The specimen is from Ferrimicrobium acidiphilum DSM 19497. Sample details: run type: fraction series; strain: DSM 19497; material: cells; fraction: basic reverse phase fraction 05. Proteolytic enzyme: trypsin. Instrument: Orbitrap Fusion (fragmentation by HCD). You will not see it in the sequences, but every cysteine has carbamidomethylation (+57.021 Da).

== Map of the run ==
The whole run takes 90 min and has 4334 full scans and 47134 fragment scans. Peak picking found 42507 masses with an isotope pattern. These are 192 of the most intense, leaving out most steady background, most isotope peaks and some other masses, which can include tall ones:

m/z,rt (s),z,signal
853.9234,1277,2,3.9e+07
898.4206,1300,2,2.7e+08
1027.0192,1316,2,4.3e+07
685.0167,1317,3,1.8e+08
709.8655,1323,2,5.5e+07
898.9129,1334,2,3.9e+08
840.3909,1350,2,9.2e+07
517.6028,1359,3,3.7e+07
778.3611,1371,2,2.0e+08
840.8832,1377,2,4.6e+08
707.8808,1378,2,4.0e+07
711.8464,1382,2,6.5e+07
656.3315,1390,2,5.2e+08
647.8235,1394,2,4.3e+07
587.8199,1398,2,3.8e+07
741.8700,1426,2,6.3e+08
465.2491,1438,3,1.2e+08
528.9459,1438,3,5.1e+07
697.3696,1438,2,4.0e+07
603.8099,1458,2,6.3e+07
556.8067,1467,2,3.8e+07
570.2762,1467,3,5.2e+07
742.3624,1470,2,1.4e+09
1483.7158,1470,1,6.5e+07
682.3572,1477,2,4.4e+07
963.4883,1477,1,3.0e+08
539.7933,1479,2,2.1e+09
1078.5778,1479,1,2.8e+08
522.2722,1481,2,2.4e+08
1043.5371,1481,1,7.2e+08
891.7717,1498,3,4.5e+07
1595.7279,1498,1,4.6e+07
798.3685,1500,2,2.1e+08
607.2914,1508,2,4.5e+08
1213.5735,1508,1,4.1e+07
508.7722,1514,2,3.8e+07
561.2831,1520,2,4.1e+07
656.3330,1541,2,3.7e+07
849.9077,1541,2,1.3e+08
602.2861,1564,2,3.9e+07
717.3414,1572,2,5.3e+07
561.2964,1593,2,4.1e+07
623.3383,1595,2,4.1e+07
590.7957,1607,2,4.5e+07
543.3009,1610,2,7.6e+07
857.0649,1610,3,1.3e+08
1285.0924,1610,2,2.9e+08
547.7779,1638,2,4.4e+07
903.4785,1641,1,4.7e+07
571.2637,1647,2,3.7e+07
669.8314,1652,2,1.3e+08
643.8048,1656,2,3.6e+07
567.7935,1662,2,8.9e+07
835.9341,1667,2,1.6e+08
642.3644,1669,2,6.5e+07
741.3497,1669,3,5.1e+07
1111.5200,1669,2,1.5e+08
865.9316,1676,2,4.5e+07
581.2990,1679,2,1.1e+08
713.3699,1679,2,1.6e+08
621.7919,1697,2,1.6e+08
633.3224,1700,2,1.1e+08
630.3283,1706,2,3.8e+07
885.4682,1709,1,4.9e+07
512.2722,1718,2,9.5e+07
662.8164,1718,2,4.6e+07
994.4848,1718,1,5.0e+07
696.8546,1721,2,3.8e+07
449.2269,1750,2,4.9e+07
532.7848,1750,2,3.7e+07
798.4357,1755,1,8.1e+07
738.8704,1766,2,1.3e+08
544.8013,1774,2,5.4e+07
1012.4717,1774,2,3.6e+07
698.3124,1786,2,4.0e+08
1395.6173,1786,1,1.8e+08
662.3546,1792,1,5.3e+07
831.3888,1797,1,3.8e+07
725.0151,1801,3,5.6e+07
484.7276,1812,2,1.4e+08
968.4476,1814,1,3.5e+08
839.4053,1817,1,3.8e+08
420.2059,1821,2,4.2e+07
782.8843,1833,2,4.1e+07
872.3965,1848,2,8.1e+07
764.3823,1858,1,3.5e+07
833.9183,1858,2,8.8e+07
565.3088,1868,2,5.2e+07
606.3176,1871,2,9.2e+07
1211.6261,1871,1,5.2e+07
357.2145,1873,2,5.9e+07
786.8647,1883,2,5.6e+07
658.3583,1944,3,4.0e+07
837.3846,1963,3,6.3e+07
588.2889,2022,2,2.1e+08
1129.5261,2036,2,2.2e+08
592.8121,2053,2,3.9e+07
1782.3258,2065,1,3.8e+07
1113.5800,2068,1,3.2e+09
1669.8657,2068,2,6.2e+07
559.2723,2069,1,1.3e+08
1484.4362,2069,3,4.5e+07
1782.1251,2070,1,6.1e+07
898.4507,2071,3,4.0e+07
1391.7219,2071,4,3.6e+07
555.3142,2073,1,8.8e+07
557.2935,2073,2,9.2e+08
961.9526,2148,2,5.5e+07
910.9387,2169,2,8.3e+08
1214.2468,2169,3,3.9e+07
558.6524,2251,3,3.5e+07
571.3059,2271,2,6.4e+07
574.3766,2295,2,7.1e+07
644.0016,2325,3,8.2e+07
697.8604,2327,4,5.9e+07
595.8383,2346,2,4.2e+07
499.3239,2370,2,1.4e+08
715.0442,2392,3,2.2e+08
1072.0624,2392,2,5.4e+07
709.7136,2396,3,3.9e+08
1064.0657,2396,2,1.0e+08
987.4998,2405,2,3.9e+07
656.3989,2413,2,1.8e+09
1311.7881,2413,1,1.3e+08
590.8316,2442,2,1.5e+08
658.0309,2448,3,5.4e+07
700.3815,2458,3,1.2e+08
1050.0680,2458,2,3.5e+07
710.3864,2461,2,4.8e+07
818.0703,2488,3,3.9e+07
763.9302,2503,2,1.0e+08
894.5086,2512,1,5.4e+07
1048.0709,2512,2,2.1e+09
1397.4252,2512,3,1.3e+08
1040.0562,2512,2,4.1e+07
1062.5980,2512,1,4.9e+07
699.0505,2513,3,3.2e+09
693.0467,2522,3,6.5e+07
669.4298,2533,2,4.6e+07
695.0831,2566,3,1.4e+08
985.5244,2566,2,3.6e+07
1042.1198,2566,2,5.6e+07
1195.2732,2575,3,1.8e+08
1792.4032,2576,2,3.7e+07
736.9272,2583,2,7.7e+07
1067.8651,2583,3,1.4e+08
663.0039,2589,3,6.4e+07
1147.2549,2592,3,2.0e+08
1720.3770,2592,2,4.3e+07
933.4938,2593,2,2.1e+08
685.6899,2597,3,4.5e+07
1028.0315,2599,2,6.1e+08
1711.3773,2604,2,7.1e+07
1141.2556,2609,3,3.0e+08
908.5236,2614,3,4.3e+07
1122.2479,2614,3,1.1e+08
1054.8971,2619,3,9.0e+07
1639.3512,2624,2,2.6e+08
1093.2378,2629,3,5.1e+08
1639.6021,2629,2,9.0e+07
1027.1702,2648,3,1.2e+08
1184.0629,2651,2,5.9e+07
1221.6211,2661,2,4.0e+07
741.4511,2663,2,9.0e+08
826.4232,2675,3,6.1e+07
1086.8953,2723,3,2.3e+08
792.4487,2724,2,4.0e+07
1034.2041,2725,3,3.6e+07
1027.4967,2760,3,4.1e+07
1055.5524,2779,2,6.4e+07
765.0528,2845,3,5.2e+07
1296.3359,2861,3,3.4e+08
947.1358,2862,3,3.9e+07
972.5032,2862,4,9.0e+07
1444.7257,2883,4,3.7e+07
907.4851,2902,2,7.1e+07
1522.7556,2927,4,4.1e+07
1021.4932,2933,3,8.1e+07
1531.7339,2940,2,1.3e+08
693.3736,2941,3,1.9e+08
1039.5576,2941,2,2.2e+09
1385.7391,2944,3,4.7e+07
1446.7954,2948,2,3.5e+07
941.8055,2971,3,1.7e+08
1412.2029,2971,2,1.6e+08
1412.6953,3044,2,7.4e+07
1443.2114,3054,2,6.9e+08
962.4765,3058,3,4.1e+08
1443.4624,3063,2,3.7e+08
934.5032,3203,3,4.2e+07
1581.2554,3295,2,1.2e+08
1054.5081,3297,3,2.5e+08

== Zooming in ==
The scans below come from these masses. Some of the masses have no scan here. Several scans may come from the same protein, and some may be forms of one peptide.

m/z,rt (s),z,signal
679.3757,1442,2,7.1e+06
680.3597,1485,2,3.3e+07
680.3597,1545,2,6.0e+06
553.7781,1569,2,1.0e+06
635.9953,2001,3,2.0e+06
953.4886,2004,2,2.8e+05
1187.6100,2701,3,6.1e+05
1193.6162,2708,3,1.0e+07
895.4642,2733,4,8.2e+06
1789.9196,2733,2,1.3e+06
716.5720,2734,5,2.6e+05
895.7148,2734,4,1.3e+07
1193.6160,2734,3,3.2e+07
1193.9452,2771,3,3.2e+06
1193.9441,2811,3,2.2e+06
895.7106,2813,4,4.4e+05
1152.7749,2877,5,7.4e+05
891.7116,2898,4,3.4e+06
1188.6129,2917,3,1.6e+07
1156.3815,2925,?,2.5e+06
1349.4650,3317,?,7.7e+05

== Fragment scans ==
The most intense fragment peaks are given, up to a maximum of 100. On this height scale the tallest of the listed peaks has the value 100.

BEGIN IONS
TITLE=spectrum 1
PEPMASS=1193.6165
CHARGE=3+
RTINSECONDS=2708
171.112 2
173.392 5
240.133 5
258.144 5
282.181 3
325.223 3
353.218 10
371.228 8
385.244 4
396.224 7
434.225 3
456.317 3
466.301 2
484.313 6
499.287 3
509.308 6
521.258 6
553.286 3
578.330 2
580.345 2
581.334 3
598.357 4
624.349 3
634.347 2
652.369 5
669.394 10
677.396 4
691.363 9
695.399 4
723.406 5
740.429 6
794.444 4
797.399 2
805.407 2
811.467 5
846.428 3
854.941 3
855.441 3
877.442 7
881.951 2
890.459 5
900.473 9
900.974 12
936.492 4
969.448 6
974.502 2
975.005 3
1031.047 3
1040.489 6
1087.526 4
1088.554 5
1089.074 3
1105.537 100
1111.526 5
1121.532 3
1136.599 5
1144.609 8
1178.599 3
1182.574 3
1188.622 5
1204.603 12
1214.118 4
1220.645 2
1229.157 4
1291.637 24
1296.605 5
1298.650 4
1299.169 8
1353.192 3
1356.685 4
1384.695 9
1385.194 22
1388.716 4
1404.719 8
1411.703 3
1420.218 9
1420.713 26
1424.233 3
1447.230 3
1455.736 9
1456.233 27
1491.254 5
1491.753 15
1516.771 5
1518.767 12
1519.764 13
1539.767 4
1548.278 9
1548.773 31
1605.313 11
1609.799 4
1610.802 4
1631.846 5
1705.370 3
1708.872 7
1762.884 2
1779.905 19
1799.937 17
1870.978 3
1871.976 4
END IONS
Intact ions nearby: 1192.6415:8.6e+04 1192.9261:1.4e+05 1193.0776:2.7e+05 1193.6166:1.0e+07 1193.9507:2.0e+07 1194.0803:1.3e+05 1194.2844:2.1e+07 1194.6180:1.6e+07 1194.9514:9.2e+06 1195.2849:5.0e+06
Fragment matches:
y4 434.225
y5 +S 521.258
y6 +L 634.347
y7 +G 691.363
y8 +W 877.442
y10 +PM 1105.537
y11 +V 1204.603
y12 +S 1291.637
y13 +L 1404.719
y14 +N 1518.767
y15 +L 1631.846
y17 +PA 1799.937
y17^2 900.473
y18 +A 1870.978
y27^2 1384.695
y28^2 +A 1420.218
y29^2 +A 1455.736
y30^2 +A 1491.254
y31^2 +N 1548.278
b2 +AV 171.112
b3 +S 258.144
b4 +L 371.228
b5 +L 484.313
b6 +N 598.357
b7 +A 669.394
b8 +A 740.429
b9 +A 811.467
b17 1609.799
b17^2 805.407
b18 +V 1708.872
b18^2 854.941
b19 +A 1779.905
b19^2 890.459
b21^2 +PA 974.502
b22^2 +L 1031.047
b24^2 +NL 1144.609
y10-H2O 1087.526
y28-NH3^2 1411.703
y29-NH3^2 1447.230
y31-NH3^2 1539.767
b3-H2O 240.133
b4-H2O 353.218
b5-H2O 466.301
b6-H2O 580.345
b6-NH3 581.334
b7-NH3 652.369
b8-NH3 723.406
b9-NH3 794.444
b13-NH3 1136.599
b18-NH3^2 846.428
b19-NH3 1762.884
b19-NH3^2 881.951
b26-NH3^2 1229.157
a5 456.317
int(PAL) 282.181
int(PALN) 396.224
int(PALNL) 509.308
b18^2 isotope 855.441
y17^2 isotope 900.974
b21^2 isotope 975.005
y27^2 isotope 1385.194
y28^2 isotope 1420.713
y29^2 isotope 1456.233
y30^2 isotope 1491.753
y14 isotope 1519.764
y31^2 isotope 1548.773
b17 isotope 1610.802
y18 isotope 1871.976
Call: AVSLLNAAAGN[Deamidated]GIAHTM[Oxidation]VAPALNLSVPMWGLSGTEK 0.55
Source protein: Uncharacterized protein (FEAC_24950, A0A0D8FU75), if the peptide is right

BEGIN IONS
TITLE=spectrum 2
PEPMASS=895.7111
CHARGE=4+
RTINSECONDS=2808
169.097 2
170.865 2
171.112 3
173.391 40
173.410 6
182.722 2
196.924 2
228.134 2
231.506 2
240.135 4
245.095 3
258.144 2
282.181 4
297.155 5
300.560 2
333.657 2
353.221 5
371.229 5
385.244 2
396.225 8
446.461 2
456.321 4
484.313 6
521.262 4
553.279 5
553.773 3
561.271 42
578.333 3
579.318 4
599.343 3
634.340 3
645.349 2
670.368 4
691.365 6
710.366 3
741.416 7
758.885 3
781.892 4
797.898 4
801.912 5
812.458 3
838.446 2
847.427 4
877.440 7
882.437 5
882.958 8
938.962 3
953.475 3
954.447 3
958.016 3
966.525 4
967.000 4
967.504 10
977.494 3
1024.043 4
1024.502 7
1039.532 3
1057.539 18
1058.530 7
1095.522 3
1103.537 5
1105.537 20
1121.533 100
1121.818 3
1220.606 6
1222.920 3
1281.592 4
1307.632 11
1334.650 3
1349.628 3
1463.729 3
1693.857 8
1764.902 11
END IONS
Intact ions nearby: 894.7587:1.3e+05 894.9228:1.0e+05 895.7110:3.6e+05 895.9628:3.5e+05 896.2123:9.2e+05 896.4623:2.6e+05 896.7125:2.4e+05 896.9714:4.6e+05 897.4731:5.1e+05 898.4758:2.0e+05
Fragment matches:
y5 521.262
y6 +L 634.340
y7 +G 691.365
y8 +W 877.440
y10 +PM[Oxidation] 1121.533
y10^2 561.271
y11 +V 1220.606
y12 +S 1307.632
b2 +AV 171.112
b3 +S 258.144
b4 +L 371.229
b5 +L 484.313
b6 +N[Deamidated] 599.343
b7 +A 670.368
b8 +A 741.416
b9 +A 812.458
b16 1463.729
b17^2 +M 797.898
b18 +V 1693.857
b18^2 847.427
b19 +A 1764.902
b19^2 882.958
b21^2 +PA 967.000
y10-CH4SO 1057.539
y10-H2O 1103.537
y14-H2O^2 758.885
b3-H2O 240.135
b4-H2O 353.221
b12-NH3 1024.502
a5 456.321
int(AP) 169.097
int(LN) 228.134
int(PM[Oxidation]) 245.095
int(PAL) 282.181
int(PALN) 396.225
Call: AVSLLN[Deamidated]AAAGN[Deamidated]GIAHTMVAPALNLSVPM[Oxidation]WGLSGTEK 0.90
Source protein: Uncharacterized protein (FEAC_24950, A0A0D8FU75)

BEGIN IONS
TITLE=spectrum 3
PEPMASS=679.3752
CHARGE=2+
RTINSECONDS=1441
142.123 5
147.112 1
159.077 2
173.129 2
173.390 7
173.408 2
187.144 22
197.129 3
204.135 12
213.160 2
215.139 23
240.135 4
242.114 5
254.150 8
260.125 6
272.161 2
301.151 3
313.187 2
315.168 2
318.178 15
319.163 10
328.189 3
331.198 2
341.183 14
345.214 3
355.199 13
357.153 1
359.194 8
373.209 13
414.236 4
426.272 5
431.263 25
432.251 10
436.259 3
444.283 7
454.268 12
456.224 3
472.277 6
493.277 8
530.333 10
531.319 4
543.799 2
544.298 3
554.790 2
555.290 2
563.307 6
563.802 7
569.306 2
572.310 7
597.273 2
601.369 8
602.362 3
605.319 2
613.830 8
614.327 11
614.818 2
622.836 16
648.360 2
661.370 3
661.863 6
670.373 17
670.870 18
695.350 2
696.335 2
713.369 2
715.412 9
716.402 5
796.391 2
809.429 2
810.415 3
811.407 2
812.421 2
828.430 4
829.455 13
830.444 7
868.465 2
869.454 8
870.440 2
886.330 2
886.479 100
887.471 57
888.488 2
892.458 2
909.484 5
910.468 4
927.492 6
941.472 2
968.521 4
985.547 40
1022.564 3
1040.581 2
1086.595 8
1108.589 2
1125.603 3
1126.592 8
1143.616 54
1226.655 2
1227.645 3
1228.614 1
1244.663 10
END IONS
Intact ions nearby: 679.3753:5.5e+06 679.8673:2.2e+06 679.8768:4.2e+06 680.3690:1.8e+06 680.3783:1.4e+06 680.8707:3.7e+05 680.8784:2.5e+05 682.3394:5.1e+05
Fragment matches:
y1 +K 147.112
y2 +G 204.135
y3 +N 318.178
y4 +L 431.263
y5 +V 530.333
y6 +A 601.369
y7 +N 715.412
y8 +N 829.455
y9 +G 886.479
y10 +V 985.547
y10^2 493.277
y11 +T 1086.595
y11^2 543.799
y12 +G 1143.616
y12^2 572.310
y13 +T 1244.663
y13^2 622.836
b2 +IT 215.139
b3 +G 272.161
b4 +T 373.209
b5 +V 472.277
b9 828.430
b10 +V 927.492
b11 +L 1040.581
y3-NH3 301.151
y4-NH3 414.236
y9-NH3 869.454
y10-NH3 968.521
y12-H2O 1125.603
y12-NH3 1126.592
y12-H2O^2 563.307
y12-NH3^2 563.802
y13-H2O 1226.655
y13-NH3 1227.645
y13-H2O^2 613.830
y13-NH3^2 614.327
b2-H2O 197.129
b3-H2O 254.150
b4-H2O 355.199
b5-H2O 454.268
b9-H2O 810.415
b10-H2O 909.484
b10-NH3 910.468
b11-H2O 1022.564
a2 187.144
a4 345.214
a5 444.283
prec-H2O^2 670.373
prec-NH3^2 670.870
int(TG) 159.077
int(VL) 213.160
int(TGT-H2O) 242.114
int(TGT) 260.125
int(GTVG) 315.168
int(GNNA) 357.153
int(TGTV) 359.194
y11^2 isotope 544.298
Call: ITGTVGNNAVLNGK 0.99
Source protein: Uncharacterized protein (FEAC_24950, A0A0D8FU75)

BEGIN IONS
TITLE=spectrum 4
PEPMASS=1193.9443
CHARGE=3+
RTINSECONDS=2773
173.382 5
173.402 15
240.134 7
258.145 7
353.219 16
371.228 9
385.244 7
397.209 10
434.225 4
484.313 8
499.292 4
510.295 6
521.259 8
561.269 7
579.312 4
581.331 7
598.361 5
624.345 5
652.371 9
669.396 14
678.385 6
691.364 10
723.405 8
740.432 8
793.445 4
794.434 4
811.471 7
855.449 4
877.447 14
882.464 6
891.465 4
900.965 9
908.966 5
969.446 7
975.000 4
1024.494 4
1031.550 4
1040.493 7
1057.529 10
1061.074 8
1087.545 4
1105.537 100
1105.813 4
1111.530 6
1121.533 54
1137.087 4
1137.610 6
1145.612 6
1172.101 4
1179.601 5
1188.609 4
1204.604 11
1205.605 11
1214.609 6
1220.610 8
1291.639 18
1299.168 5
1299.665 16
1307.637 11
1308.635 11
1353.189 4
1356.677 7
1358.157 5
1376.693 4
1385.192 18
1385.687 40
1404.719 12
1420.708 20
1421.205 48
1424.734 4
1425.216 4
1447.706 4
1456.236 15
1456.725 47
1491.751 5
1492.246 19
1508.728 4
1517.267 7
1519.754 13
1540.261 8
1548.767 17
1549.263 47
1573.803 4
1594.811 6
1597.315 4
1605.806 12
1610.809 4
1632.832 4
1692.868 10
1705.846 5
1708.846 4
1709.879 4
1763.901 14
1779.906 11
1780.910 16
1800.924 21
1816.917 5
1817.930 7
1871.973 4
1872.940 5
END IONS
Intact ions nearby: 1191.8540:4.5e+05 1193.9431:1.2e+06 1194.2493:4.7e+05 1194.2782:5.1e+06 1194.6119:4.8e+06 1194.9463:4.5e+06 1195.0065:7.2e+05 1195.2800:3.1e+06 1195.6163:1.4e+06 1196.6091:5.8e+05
Same neutral mass as scan 2, in a different charge state. A modification may sit on another residue here, which would move the fragments between the two sites. Shared peaks include that scan's b3, b4, b5, y5, y7 and y8.
Fragment matches:
y4 434.225
y5 +S 521.259
y7 +GL 691.364
y8 +W 877.447
y10 +PM 1105.537
y11 +V 1204.604
y12 +S 1291.639
y13 +L 1404.719
y14 +N[Deamidated] 1519.754
y15 +L 1632.832
y17 +PA 1800.924
y17^2 900.965
y18 +A 1871.973
y25^2 1299.168
y26^2 +N[Deamidated] 1356.677
y27^2 +G 1385.192
y28^2 +A 1420.708
y29^2 +A 1456.236
y30^2 +A 1491.751
y31^2 +N 1548.767
b3 +AVS 258.145
b4 +L 371.228
b5 +L 484.313
b6 +N 598.361
b7 +A 669.396
b8 +A 740.432
b9 +A 811.471
b19 1779.906
b25^2 1188.609
b32^2 1573.803
y23-NH3^2 1205.605
y27-CH4SO^2 1353.189
y29-NH3^2 1447.706
y31-NH3^2 1540.261
b3-H2O 240.134
b4-H2O 353.219
b6-NH3 581.331
b7-NH3 652.371
b8-NH3 723.405
b9-NH3 794.434
b25-H2O^2 1179.601
int(PALN[Deamidated]) 397.209
int(PALN[Deamidated]L) 510.295
y27^2 isotope 1385.687
y28^2 isotope 1421.205
y31^2 isotope 1549.263
b19 isotope 1780.910
Call: AVSLLNAAAGN[Deamidated]GIAHTM[Oxidation]VAPALN[Deamidated]LSVPMWGLSGTEK 0.60; alternatively AVSLLNAAAGN[Deamidated]GIAHTMVAP[Oxidation]ALN[Deamidated]LSVPMWGLSGTEK 0.10
The site of the modification is ambiguous.
Source protein: Uncharacterized protein (FEAC_24950, A0A0D8FU75), if the peptide is right

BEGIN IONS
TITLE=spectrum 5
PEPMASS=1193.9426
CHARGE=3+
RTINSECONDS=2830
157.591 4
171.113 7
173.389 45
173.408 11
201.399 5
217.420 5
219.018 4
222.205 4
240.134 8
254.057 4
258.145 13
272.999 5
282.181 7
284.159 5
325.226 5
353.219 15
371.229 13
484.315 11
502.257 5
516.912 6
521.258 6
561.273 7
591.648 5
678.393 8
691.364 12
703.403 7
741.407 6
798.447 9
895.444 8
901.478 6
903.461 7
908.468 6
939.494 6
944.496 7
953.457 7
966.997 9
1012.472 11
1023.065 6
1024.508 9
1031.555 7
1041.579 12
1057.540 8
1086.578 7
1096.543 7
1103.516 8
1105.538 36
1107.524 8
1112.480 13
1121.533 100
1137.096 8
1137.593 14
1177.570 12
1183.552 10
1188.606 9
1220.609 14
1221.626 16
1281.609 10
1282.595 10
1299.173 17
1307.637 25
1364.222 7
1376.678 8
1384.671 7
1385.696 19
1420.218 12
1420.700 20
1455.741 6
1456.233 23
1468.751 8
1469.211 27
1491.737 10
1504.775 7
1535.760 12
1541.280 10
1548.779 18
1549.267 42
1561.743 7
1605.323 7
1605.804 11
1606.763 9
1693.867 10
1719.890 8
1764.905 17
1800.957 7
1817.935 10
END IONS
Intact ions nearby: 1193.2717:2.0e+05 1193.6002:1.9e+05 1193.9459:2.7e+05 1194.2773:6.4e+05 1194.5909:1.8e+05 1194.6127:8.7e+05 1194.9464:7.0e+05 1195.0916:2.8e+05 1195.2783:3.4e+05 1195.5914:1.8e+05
Same neutral mass as scan 2, in a different charge state and at about the same time. Recurring here: scan 2's b19, b21^2, y5, y7, y10, y10^2, y11 and y12.
Fragment matches:
y5 521.258
y7 +GL 691.364
y10 +PM[Oxidation]W 1121.533
y10^2 561.273
y11 +V 1220.609
y12 +S 1307.637
y13 +L 1420.700
y17^2 908.468
y27^2 1384.671
y28^2 +A 1420.218
y29^2 +A 1455.741
y31^2 +N[Deamidated]A 1548.779
y32^2 +L 1605.323
b2 +AV 171.113
b3 +S 258.145
b4 +L 371.229
b5 +L 484.315
b8 +N[Deamidated]AA 741.407
b18 1693.867
b19 +A 1764.905
b21^2 +PA 966.997
b24^2 +LNL 1137.096
y10-CH4SO 1057.540
y10-H2O 1103.516
b3-H2O 240.134
b4-H2O 353.219
b12-NH3 1024.508
b13-NH3 1137.593
b26-NH3^2 1221.626
int(PAL) 282.181
Call: AVSLLN[Deamidated]AAAGN[Deamidated]GIAHTMVAPALNLSVPM[Oxidation]WGLSGTEK 0.85
Source protein: Uncharacterized protein (FEAC_24950, A0A0D8FU75)

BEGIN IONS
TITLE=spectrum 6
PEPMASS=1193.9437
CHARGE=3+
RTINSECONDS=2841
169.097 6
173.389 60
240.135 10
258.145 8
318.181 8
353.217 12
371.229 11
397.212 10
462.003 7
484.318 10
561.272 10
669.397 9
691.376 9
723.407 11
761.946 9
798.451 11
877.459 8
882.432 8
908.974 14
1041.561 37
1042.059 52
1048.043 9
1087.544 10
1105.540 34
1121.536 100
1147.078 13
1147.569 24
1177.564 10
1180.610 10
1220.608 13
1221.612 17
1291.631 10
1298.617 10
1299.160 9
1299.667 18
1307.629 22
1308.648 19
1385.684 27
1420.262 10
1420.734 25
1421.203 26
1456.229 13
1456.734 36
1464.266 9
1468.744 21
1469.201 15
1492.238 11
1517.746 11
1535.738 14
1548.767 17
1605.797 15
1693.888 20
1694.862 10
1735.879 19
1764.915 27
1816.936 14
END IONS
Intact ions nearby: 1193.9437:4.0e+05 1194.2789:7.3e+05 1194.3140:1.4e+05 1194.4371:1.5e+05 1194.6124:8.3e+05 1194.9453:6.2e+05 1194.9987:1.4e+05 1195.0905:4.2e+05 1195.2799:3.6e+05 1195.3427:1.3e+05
Same precursor as scan 5 and at about the same time. A modification may sit on another residue here, which would move the fragments between the two sites. The peaks in common include that scan's b4, b5, y7, y10, y10^2, y11, y12 and y31^2.
Fragment matches:
y7 691.376
y8 +W 877.459
y10 +PM[Oxidation] 1121.536
y10^2 561.272
y11 +V 1220.608
y12 +S 1307.629
y13 +L 1420.734
y14 +N[Deamidated] 1535.738
y17 +PAL 1816.936
y17^2 908.974
y25^2 1299.160
y29^2 1456.229
y31^2 +NA 1548.767
b3 +AVS 258.145
b4 +L 371.229
b5 +L 484.318
b7 +NA 669.397
b25^2 1180.610
y14-H2O 1517.746
b3-H2O 240.135
b4-H2O 353.217
b8-NH3 723.407
int(PALN[Deamidated]) 397.212
y11 isotope 1221.612
y25^2 isotope 1299.667
y29^2 isotope 1456.734
Call: AVSLLNAAAGN[Deamidated]GIAHTMVAPALN[Deamidated]LSVPM[Oxidation]WGLSGTEK 0.70
Source protein: Uncharacterized protein (FEAC_24950, A0A0D8FU75), if the peptide is right

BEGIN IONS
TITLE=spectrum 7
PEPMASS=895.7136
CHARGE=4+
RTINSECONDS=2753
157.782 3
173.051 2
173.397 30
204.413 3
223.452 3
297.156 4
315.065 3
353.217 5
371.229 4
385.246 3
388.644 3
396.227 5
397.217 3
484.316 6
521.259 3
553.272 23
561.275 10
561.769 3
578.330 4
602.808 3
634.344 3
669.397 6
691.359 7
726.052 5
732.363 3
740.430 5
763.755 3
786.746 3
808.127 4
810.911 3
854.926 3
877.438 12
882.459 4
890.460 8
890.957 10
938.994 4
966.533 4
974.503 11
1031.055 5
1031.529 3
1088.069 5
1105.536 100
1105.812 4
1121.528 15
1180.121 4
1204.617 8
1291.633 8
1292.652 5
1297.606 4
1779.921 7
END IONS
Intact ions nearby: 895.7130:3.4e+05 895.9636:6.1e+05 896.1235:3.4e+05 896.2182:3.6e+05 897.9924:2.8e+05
Fragment matches:
y5 521.259
y6 +L 634.344
y7 +G 691.359
y8 +W 877.438
y10 +PM 1105.536
y10^2 553.272
y11 +V 1204.617
y11^2 602.808
y12 +S 1291.633
b4 371.229
b5 +L 484.316
b7 +NA 669.397
b8 +A 740.430
b18^2 854.926
b19 +A 1779.921
b19^2 890.460
b20^2 +P 938.994
b21^2 +A 974.503
b22^2 +L 1031.055
b23^2 +N 1088.069
b4-H2O 353.217
prec-H2O^4 890.957
int(PALN) 396.227
Call: AVSLLNAAAGN[Deamidated]GIAHTM[Oxidation]VAPALNLSVPMWGLSGTEK picked at isotope +1 0.90
Source protein: Uncharacterized protein (FEAC_24950, A0A0D8FU75)

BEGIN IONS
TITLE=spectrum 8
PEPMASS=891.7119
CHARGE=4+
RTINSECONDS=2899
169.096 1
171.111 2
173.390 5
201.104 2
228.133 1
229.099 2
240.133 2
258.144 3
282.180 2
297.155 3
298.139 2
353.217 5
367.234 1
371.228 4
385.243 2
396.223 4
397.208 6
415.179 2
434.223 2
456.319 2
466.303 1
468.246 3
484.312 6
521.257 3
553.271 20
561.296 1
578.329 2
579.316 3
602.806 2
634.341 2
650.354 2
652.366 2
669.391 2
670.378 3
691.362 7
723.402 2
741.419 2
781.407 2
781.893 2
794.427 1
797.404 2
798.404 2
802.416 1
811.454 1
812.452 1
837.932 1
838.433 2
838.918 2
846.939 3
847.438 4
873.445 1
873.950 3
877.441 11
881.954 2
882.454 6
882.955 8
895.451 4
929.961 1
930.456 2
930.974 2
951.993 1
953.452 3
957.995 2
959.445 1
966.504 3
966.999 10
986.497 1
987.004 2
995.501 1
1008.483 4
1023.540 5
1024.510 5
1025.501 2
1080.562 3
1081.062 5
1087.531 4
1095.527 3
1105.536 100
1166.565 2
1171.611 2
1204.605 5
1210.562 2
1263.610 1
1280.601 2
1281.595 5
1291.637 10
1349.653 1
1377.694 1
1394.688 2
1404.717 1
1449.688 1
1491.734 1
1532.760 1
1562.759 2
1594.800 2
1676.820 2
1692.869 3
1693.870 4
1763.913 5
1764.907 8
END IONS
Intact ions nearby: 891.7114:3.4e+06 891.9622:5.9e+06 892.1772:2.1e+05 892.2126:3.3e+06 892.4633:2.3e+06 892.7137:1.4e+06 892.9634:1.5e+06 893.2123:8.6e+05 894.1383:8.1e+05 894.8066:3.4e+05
Against scan 5, the neutral mass is about 15.99 Da lighter. The peaks in common include scan 5's b4, b5, b8, b18, b19, b21^2, y5 and y7. Moved by the same mass, divided by the ion's charge: that scan's y10 to 1105.536, y10^2 to 553.271, y11 to 1204.605, y12 to 1291.637, y13 to 1404.717.
Fragment matches:
y4 434.223
y5 +S 521.257
y6 +L 634.341
y7 +G 691.362
y8 +W 877.441
y9 +M 1008.483
y10 +P 1105.536
y10^2 553.271
y11 +V 1204.605
y11^2 602.806
y12 +S 1291.637
y13 +L 1404.717
b2 +AV 171.111
b3 +S 258.144
b4 +L 371.228
b5 +L 484.312
b7 +N[Deamidated]A 670.378
b8 +A 741.419
b9 +A 812.452
b17 1594.800
b18 +V 1693.870
b18^2 847.438
b19 +A 1764.907
b19^2 882.955
b21^2 +PA 966.999
b22^2 +L 1023.540
b23^2 +N 1080.562
y10-H2O 1087.531
b3-H2O 240.133
b4-H2O 353.217
b5-H2O 466.303
b7-H2O 652.366
b8-H2O 723.402
b18-NH3 1676.820
b18-H2O^2 838.433
b18-NH3^2 838.918
b19-H2O^2 873.950
b21-H2O^2 957.995
b25-H2O^2 1171.611
a5 456.319
int(AP) 169.096
int(PM-CO) 201.104
int(LN) 228.133
int(PM) 229.099
int(PAL) 282.180
int(PALN) 396.223
int(PMW) 415.179
b23^2 isotope 1081.062
Call: AVSLLN[Deamidated]AAAGN[Deamidated]GIAHTMVAPALNLSVPMWGLSGTEK 0.85; alternatively AVSLLN[Deamidated]AAAGNGIAHTMVAPALN[Deamidated]LSVPMWGLSGTEK 0.10
The site of the modification is ambiguous.
Source protein: Uncharacterized protein (FEAC_24950, A0A0D8FU75)

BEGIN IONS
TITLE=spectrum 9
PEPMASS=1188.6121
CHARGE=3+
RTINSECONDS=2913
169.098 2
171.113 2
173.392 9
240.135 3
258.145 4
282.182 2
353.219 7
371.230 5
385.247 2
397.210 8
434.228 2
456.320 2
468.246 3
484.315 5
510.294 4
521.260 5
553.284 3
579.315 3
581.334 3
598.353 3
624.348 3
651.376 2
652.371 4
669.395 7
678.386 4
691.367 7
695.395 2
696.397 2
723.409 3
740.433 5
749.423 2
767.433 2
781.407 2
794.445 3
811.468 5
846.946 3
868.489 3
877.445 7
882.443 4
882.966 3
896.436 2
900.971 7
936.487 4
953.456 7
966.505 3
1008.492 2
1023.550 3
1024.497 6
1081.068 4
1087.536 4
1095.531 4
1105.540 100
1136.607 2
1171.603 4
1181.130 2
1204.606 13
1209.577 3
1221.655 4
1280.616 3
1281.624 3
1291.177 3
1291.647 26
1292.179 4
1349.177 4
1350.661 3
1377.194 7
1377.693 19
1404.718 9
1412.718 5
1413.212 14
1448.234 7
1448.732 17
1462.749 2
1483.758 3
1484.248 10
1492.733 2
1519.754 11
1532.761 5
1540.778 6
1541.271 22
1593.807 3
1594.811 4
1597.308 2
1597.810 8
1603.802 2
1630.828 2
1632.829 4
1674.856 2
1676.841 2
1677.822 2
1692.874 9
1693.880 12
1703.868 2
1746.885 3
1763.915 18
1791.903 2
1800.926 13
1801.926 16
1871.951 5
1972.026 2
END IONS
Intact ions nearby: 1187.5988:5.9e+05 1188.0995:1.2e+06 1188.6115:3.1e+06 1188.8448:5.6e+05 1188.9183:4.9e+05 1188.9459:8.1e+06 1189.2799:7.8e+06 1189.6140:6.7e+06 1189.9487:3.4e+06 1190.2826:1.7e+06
Same neutral mass as scan 8, in a different charge state and at about the same time. A modification may sit on another residue here, which would move the fragments between the two sites. The peaks in common include scan 8's y5, y7, y8, y9, y10, y11, y12 and y13.
Fragment matches:
y4 434.228
y5 +S 521.260
y7 +GL 691.367
y8 +W 877.445
y9 +M 1008.492
y10 +P 1105.540
y11 +V 1204.606
y12 +S 1291.647
y13 +L 1404.718
y14 +N[Deamidated] 1519.754
y15 +L 1632.829
y16 +A 1703.868
y17 +P 1800.926
y17^2 900.971
y18 +A 1871.951
y18^2 936.487
y25^2 1291.177
y27^2 +GN[Deamidated] 1377.194
y28^2 +A 1412.718
y29^2 +A 1448.234
y30^2 +A 1483.758
y31^2 +N 1540.778
y32^2 +L 1597.308
y35^2 +VSL 1746.885
b2 +AV 171.113
b3 +S 258.145
b4 +L 371.230
b5 +L 484.315
b6 +N 598.353
b7 +A 669.395
b8 +A 740.433
b9 +A 811.468
b10 +G 868.489
b16 1462.749
b17 +M 1593.807
b18 +V 1692.874
b18^2 846.946
b19 +A 1763.915
b21^2 +PA 966.505
y10-H2O 1087.536
b3-H2O 240.135
b4-H2O 353.219
b6-NH3 581.334
b7-H2O 651.376
b7-NH3 652.371
b8-NH3 723.409
b9-NH3 794.445
b13-NH3 1136.607
b18-H2O 1674.856
b25-H2O^2 1171.603
b26-NH3^2 1221.655
a5 456.320
int(AP) 169.098
int(PAL) 282.182
int(PALN[Deamidated]) 397.210
int(PALN[Deamidated]L) 510.294
y27^2 isotope 1377.693
y28^2 isotope 1413.212
y29^2 isotope 1448.732
y30^2 isotope 1484.248
y31^2 isotope 1541.271
b17 isotope 1594.811
y32^2 isotope 1597.810
b18 isotope 1693.880
y17 isotope 1801.926
Call: AVSLLNAAAGN[Deamidated]GIAHTMVAPALN[Deamidated]LSVPMWGLSGTEK 0.95
Source protein: Uncharacterized protein (FEAC_24950, A0A0D8FU75)

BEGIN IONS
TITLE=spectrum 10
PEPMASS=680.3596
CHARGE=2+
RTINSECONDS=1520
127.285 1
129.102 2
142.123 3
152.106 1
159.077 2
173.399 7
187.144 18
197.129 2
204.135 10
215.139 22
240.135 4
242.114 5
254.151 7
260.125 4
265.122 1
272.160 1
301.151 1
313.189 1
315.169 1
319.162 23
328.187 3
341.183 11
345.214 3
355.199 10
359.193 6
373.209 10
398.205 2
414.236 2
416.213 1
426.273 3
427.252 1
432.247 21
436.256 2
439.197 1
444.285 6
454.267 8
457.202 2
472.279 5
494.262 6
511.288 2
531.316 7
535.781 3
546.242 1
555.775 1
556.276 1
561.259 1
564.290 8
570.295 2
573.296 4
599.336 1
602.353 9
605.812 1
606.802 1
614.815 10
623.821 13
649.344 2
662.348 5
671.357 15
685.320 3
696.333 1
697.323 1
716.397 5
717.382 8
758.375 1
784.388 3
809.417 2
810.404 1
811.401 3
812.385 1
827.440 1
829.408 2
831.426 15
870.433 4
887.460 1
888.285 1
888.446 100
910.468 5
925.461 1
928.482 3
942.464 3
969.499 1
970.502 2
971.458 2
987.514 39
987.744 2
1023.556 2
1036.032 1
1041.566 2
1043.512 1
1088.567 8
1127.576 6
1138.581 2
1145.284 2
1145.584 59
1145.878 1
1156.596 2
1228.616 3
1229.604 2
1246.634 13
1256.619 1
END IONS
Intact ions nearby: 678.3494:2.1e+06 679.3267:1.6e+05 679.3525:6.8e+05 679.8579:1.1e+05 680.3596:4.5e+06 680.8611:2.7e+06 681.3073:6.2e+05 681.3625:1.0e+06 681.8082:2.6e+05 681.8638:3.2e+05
Against scan 3, this peptide measures about 1.97 Da heavier. The peaks in common include that scan's b2, b3, b4, b5 and y2. Shifted by that mass, divided by the ion's charge: scan 3's y8 to 831.426, y9 to 888.446, y10 to 987.514, y10^2 to 494.262, y11 to 1088.567.
Fragment matches:
y2 +GK 204.135
y3 +N[Deamidated] 319.162
y4 +L 432.247
y5 +V 531.316
y6 +A 602.353
y7 +N 716.397
y8 +N[Deamidated] 831.426
y8^2 416.213
y9 +G 888.446
y10 +V 987.514
y10^2 494.262
y11 +T 1088.567
y12 +G 1145.584
y12^2 573.296
y13 +T 1246.634
y13^2 623.821
b2 +IT 215.139
b3 +G 272.160
b4 +T 373.209
b5 +V 472.279
b8 +GN[Deamidated]N 758.375
b9 +A 829.408
b10 +V 928.482
b11 +L 1041.566
b12 +N[Deamidated] 1156.596
y1-H2O 129.102
y3-H2O 301.151
y4-H2O 414.236
y11-H2O^2 535.781
y12-H2O 1127.576
y12-H2O^2 564.290
y13-H2O 1228.616
y13-NH3 1229.604
y13-H2O^2 614.815
b2-H2O 197.129
b3-H2O 254.151
b4-H2O 355.199
b5-H2O 454.267
b6-H2O 511.288
b9-H2O 811.401
b9-NH3 812.385
b10-H2O 910.468
b11-H2O 1023.556
b12-H2O 1138.581
a2 187.144
a4 345.214
a5 444.285
prec-H2O^2 671.357
int(TG) 159.077
int(TGT-H2O) 242.114
int(TGT) 260.125
int(GTVG) 315.169
int(VLN[Deamidated]) 328.187
int(TGTV) 359.193
Call: ITGTVGN[Deamidated]NAVLN[Deamidated]GK 0.65; alternatively ITGTVGNN[Deamidated]AVLN[Deamidated]GK 0.30
The site of the modification is ambiguous.
Source protein: Uncharacterized protein (FEAC_24950, A0A0D8FU75)

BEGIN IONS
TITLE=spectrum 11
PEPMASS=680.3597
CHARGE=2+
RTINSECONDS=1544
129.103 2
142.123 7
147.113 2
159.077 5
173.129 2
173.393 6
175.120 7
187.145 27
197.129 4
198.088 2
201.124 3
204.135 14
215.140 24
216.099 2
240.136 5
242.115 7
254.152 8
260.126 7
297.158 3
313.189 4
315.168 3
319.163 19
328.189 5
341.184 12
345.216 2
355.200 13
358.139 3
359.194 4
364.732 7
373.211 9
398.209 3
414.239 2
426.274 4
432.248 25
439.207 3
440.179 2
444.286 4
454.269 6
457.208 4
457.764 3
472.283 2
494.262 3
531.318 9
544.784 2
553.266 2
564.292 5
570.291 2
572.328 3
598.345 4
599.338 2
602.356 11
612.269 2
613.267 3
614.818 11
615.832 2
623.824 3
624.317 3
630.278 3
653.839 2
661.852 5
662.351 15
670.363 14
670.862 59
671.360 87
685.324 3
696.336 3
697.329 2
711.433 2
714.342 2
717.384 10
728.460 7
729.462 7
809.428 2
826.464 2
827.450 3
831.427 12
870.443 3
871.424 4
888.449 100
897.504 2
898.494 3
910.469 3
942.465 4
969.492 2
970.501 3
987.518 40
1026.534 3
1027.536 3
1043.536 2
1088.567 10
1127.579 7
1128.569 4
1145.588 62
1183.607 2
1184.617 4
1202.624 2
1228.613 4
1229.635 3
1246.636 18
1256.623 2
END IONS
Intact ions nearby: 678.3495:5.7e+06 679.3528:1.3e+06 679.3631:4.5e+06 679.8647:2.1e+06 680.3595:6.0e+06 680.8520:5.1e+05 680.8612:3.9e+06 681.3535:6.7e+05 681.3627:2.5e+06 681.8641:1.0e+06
Relative to scan 3, this peptide measures about 1.97 Da heavier. Recurring here: scan 3's b2, b4, b5, y1 and y2. Moved by the same mass, divided by the ion's charge: that scan's y7 to 717.384, y8 to 831.427, y9 to 888.449, y10 to 987.518, y10^2 to 494.262.
Fragment matches:
y1 +K 147.113
y2 +G 204.135
y3 +N[Deamidated] 319.163
y4 +L 432.248
y5 +V 531.318
y6 +A 602.356
y7 +N[Deamidated] 717.384
y7^2 359.194
y8 +N 831.427
y9 +G 888.449
y10 +V 987.518
y10^2 494.262
y11 +T 1088.567
y11^2 544.784
y12 +G 1145.588
y13 +T 1246.636
y13^2 623.824
b2 +IT 215.140
b4 +GT 373.211
b5 +V 472.283
y1-H2O 129.103
y4-H2O 414.239
y9-NH3 871.424
y12-H2O 1127.579
y12-NH3 1128.569
y12-H2O^2 564.292
y13-H2O^2 614.818
b2-H2O 197.129
b3-H2O 254.152
b4-H2O 355.200
b5-H2O 454.269
b10-H2O 910.469
a2 187.145
a4 345.216
a5 444.286
prec-H2O^2 671.360
int(TG) 159.077
int(TV-CO) 173.129
int(TV) 201.124
int(TGT-H2O) 242.115
int(TGT) 260.126
int(GTVG) 315.168
int(VLN[Deamidated]) 328.189
int(GNN[Deamidated]A) 358.139
Call: ITGTVGNN[Deamidated]AVLN[Deamidated]GK 0.98
Source protein: Uncharacterized protein (FEAC_24950, A0A0D8FU75)

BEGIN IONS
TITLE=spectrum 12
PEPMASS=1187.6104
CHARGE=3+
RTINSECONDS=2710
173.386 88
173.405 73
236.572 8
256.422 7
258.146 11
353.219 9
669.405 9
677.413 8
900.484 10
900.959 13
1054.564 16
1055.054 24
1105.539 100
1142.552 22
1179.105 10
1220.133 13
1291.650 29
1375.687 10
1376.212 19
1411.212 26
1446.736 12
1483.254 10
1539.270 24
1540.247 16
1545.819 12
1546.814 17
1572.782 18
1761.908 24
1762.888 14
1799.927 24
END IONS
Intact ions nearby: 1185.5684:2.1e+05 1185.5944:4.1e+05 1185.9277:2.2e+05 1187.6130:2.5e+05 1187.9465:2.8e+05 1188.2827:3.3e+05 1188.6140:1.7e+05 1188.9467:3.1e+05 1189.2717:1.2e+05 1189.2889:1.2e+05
Fragment matches:
y10 1105.539
y12 +SV 1291.650
y17 1799.927
y17^2 900.484
y27^2 1375.687
y28^2 +A 1411.212
y29^2 +A 1446.736
y31^2 +NA 1539.270
b3 +AVS 258.146
b7 669.405
b19 1761.908
b25^2 1179.105
b4-H2O 353.219
b26-NH3^2 1220.133
Call: AVSLLNAAAGN[Ammonia-loss]GIAHTM[Oxidation]VAPALNLSVPMWGLSGTEK 0.30
Source protein: Uncharacterized protein (FEAC_24950, A0A0D8FU75), if the peptide is right

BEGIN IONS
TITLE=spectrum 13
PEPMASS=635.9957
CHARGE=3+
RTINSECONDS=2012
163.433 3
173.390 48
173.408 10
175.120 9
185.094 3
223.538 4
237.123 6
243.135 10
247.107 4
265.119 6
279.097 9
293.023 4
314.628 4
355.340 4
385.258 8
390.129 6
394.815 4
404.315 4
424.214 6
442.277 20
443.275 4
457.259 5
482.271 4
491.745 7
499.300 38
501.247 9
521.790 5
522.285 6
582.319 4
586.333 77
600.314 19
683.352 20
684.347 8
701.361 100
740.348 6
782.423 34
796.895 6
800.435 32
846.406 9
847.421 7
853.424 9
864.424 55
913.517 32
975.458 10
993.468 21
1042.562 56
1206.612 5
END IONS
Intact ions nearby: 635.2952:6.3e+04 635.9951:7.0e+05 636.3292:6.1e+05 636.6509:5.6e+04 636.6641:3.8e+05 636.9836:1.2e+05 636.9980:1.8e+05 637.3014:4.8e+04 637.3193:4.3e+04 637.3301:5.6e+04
Fragment matches:
y1 +R 175.120
y3 +PL 385.258
y4 +G 442.277
y5 +G 499.300
y6 +S 586.333
y8 +YD 864.424
y9 +E 993.468
b2 +TY 265.119
b4 +VH 501.247
b5 +V 600.314
b6 +T 701.361
b7 +V 800.435
b8 +L 913.517
b8^2 457.259
b9 +E 1042.562
y5-NH3 482.271
y8-H2O 846.406
y9-H2O 975.458
b2-H2O 247.107
b6-H2O 683.352
b7-H2O 782.423
a2 237.123
int(LE) 243.135
int(YD) 279.097
Call: TYVHVTVLEYDSGGPLR 0.99
Source protein: Uncharacterized protein (FEAC_24950, A0A0D8FU75)

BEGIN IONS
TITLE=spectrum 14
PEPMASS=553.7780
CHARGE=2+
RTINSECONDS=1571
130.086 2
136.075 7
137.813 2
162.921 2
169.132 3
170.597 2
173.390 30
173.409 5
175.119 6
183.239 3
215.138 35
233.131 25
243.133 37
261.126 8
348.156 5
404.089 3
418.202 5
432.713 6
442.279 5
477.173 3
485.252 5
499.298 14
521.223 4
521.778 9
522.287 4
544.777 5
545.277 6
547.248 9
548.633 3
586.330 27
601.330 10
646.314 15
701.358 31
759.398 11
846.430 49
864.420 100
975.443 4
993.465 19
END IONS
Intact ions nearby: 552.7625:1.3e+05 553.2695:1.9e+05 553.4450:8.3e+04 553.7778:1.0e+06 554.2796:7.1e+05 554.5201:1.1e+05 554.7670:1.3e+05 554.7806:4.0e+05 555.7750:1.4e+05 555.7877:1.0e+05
Relative to scan 13, the neutral mass is about 799.42 Da lighter. The peaks in common include that scan's y1, y4, y5, y6, y8 and y9. Shifted by that mass: that scan's b9 to 243.133 (b2 here).
Fragment matches:
y1 +R 175.119
y4 +GPL 442.279
y5 +G 499.298
y6 +S 586.330
y7 +D 701.358
y8 +Y 864.420
y8^2 432.713
y9 +E 993.465
b2 +LE 243.133
b4 +YD 521.223
y9-H2O 975.443
a2 215.138
prec-H2O^2 544.777
immonium Y 136.075
prec-H2O^2 isotope 545.277
Call: LEYDSGGPLR 0.99
Source protein: Uncharacterized protein (FEAC_24950, A0A0D8FU75)

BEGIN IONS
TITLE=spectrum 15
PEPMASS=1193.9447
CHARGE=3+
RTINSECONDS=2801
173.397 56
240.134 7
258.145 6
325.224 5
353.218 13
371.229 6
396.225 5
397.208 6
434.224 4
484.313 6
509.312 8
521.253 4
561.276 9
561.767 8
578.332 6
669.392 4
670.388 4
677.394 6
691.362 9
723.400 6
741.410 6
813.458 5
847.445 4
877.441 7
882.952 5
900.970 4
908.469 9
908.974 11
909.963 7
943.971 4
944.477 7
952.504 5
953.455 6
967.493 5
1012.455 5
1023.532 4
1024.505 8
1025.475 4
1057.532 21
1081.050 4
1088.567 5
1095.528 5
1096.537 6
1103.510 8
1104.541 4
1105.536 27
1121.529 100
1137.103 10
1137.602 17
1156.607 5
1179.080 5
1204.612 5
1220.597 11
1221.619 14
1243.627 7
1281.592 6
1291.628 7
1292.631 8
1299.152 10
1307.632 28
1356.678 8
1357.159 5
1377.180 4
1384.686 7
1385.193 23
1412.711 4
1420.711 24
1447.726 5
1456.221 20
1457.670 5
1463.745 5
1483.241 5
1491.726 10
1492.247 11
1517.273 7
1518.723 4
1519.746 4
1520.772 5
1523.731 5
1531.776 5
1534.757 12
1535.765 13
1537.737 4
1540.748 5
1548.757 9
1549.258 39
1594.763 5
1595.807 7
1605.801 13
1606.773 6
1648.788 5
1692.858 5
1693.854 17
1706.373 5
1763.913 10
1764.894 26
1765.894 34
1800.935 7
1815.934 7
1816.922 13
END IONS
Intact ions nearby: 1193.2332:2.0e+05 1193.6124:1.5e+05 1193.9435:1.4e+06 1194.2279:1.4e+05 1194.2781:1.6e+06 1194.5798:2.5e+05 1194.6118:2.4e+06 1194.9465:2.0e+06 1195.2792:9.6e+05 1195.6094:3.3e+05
The same neutral mass and time as scan 2, whose b19^2, y5, y7, y8, y10, y10^2, y11 and y12 are here too. So this is probably the same peptide, although on its own this scan gives no match.
Fragment matches: nothing assigned
Call: unknown

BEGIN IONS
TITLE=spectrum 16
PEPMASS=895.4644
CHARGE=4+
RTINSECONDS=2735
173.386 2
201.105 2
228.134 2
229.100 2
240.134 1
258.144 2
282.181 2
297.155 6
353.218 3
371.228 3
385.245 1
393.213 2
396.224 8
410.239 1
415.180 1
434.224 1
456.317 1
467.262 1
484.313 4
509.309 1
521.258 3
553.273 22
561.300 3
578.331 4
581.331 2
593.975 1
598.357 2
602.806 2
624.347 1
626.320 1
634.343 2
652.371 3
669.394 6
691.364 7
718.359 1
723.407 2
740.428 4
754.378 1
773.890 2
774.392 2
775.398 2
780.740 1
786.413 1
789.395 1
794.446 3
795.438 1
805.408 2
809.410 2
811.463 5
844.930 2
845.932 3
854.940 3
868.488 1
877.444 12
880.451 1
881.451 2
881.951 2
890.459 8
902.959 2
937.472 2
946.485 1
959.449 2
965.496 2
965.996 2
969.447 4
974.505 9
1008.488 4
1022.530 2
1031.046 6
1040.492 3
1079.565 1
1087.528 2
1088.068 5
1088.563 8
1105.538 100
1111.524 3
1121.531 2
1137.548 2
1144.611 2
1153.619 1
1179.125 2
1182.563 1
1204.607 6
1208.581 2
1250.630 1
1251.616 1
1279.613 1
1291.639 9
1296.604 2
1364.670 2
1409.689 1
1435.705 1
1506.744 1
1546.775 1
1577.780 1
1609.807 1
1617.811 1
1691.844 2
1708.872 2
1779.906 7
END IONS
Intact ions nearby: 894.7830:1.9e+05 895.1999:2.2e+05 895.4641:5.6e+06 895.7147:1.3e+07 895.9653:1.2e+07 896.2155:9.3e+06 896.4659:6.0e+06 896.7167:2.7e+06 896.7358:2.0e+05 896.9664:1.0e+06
Relative to scan 5, this peptide measures about 0.98 Da lighter. Recurring here: scan 5's b3, b4, b5, y5 and y7. Moved by the same mass: that scan's b8 to 740.428.
Fragment matches:
y4 434.224
y5 +S 521.258
y6 +L 634.343
y7 +G 691.364
y8 +W 877.444
y9 +M 1008.488
y10 +P 1105.538
y10^2 553.273
y11 +V 1204.607
y11^2 602.806
y12 +S 1291.639
y23^3 809.410
b3 +AVS 258.144
b4 +L 371.228
b5 +L 484.313
b6 +N 598.357
b7 +A 669.394
b8 +A 740.428
b9 +A 811.463
b10 +G 868.488
b13 +N[Deamidated]GI 1153.619
b17 1609.807
b17^2 805.408
b18 +V 1708.872
b18^2 854.940
b19 +A 1779.906
b19^2 890.459
b21^2 +PA 974.505
b22^2 +L 1031.046
b23^2 +N 1088.068
b24^2 +L 1144.611
y10-H2O 1087.528
b3-H2O 240.134
b4-H2O 353.218
b6-NH3 581.331
b7-NH3 652.371
b8-NH3 723.407
b9-NH3 794.446
b12-H2O 1022.530
b18-NH3 1691.844
b18-H2O^2 845.932
b19-H2O^2 881.451
b19-NH3^2 881.951
b21-NH3^2 965.996
b25-H2O^2 1179.125
a5 456.317
int(PM-CO) 201.105
int(LN) 228.134
int(PM) 229.100
int(PAL) 282.181
int(PALN) 396.224
int(PMW) 415.180
int(PALNL) 509.309
b23^2 isotope 1088.563
Call: AVSLLNAAAGN[Deamidated]GIAHTM[Oxidation]VAPALNLSVPMWGLSGTEK 0.90
Source protein: Uncharacterized protein (FEAC_24950, A0A0D8FU75)

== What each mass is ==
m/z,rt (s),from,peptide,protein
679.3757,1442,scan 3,ITGTVGNNAVLNGK,Uncharacterized protein (A0A0D8FU75)
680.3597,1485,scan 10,ITGTVGN[Deamidated]NAVLN[Deamidated]GK (site uncertain),Uncharacterized protein (A0A0D8FU75)
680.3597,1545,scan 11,ITGTVGNN[Deamidated]AVLN[Deamidated]GK,Uncharacterized protein (A0A0D8FU75)
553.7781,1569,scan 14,LEYDSGGPLR,Uncharacterized protein (A0A0D8FU75)
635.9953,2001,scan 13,TYVHVTVLEYDSGGPLR,Uncharacterized protein (A0A0D8FU75)
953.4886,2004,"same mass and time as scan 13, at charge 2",TYVHVTVLEYDSGGPLR,Uncharacterized protein (A0A0D8FU75)
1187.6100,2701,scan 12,AVSLLNAAAGN[Ammonia-loss]GIAHTM[Oxidation]VAPALNLSVPMWGLSGTEK (only a guess),"Uncharacterized protein (A0A0D8FU75), if the peptide is right"
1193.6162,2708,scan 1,AVSLLNAAAGN[Deamidated]GIAHTM[Oxidation]VAPALNLSVPMWGLSGTEK (uncertain),"Uncharacterized protein (A0A0D8FU75), if the peptide is right"
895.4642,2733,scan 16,AVSLLNAAAGN[Deamidated]GIAHTM[Oxidation]VAPALNLSVPMWGLSGTEK,Uncharacterized protein (A0A0D8FU75)
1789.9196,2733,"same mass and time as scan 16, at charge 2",AVSLLNAAAGN[Deamidated]GIAHTM[Oxidation]VAPALNLSVPMWGLSGTEK,Uncharacterized protein (A0A0D8FU75)
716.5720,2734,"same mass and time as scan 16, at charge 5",AVSLLNAAAGN[Deamidated]GIAHTM[Oxidation]VAPALNLSVPMWGLSGTEK,Uncharacterized protein (A0A0D8FU75)
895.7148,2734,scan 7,AVSLLNAAAGN[Deamidated]GIAHTM[Oxidation]VAPALNLSVPMWGLSGTEK picked at isotope +1,Uncharacterized protein (A0A0D8FU75)
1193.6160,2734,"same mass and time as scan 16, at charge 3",AVSLLNAAAGN[Deamidated]GIAHTM[Oxidation]VAPALNLSVPMWGLSGTEK,Uncharacterized protein (A0A0D8FU75)
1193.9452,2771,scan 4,AVSLLNAAAGN[Deamidated]GIAHTM[Oxidation]VAPALN[Deamidated]LSVPMWGLSGTEK (uncertain),"Uncharacterized protein (A0A0D8FU75), if the peptide is right"
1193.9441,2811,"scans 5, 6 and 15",AVSLLN[Deamidated]AAAGN[Deamidated]GIAHTMVAPALNLSVPM[Oxidation]WGLSGTEK,Uncharacterized protein (A0A0D8FU75)
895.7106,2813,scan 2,AVSLLN[Deamidated]AAAGN[Deamidated]GIAHTMVAPALNLSVPM[Oxidation]WGLSGTEK,Uncharacterized protein (A0A0D8FU75)
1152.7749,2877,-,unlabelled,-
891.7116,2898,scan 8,AVSLLN[Deamidated]AAAGN[Deamidated]GIAHTMVAPALNLSVPMWGLSGTEK (site uncertain),Uncharacterized protein (A0A0D8FU75)
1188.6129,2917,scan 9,AVSLLNAAAGN[Deamidated]GIAHTMVAPALN[Deamidated]LSVPMWGLSGTEK,Uncharacterized protein (A0A0D8FU75)
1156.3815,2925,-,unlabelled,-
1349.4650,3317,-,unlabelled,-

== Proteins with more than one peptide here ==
- Scans 2, 3, 5, 7, 8, 9, 10, 11, 13, 14 and 16: 4 peptides of Uncharacterized protein (FEAC_24950, A0A0D8FU75). These scans cover residues 90-106 and 113-162 of its 226 residues. Scans 1, 4, 6 and 12 may belong here too.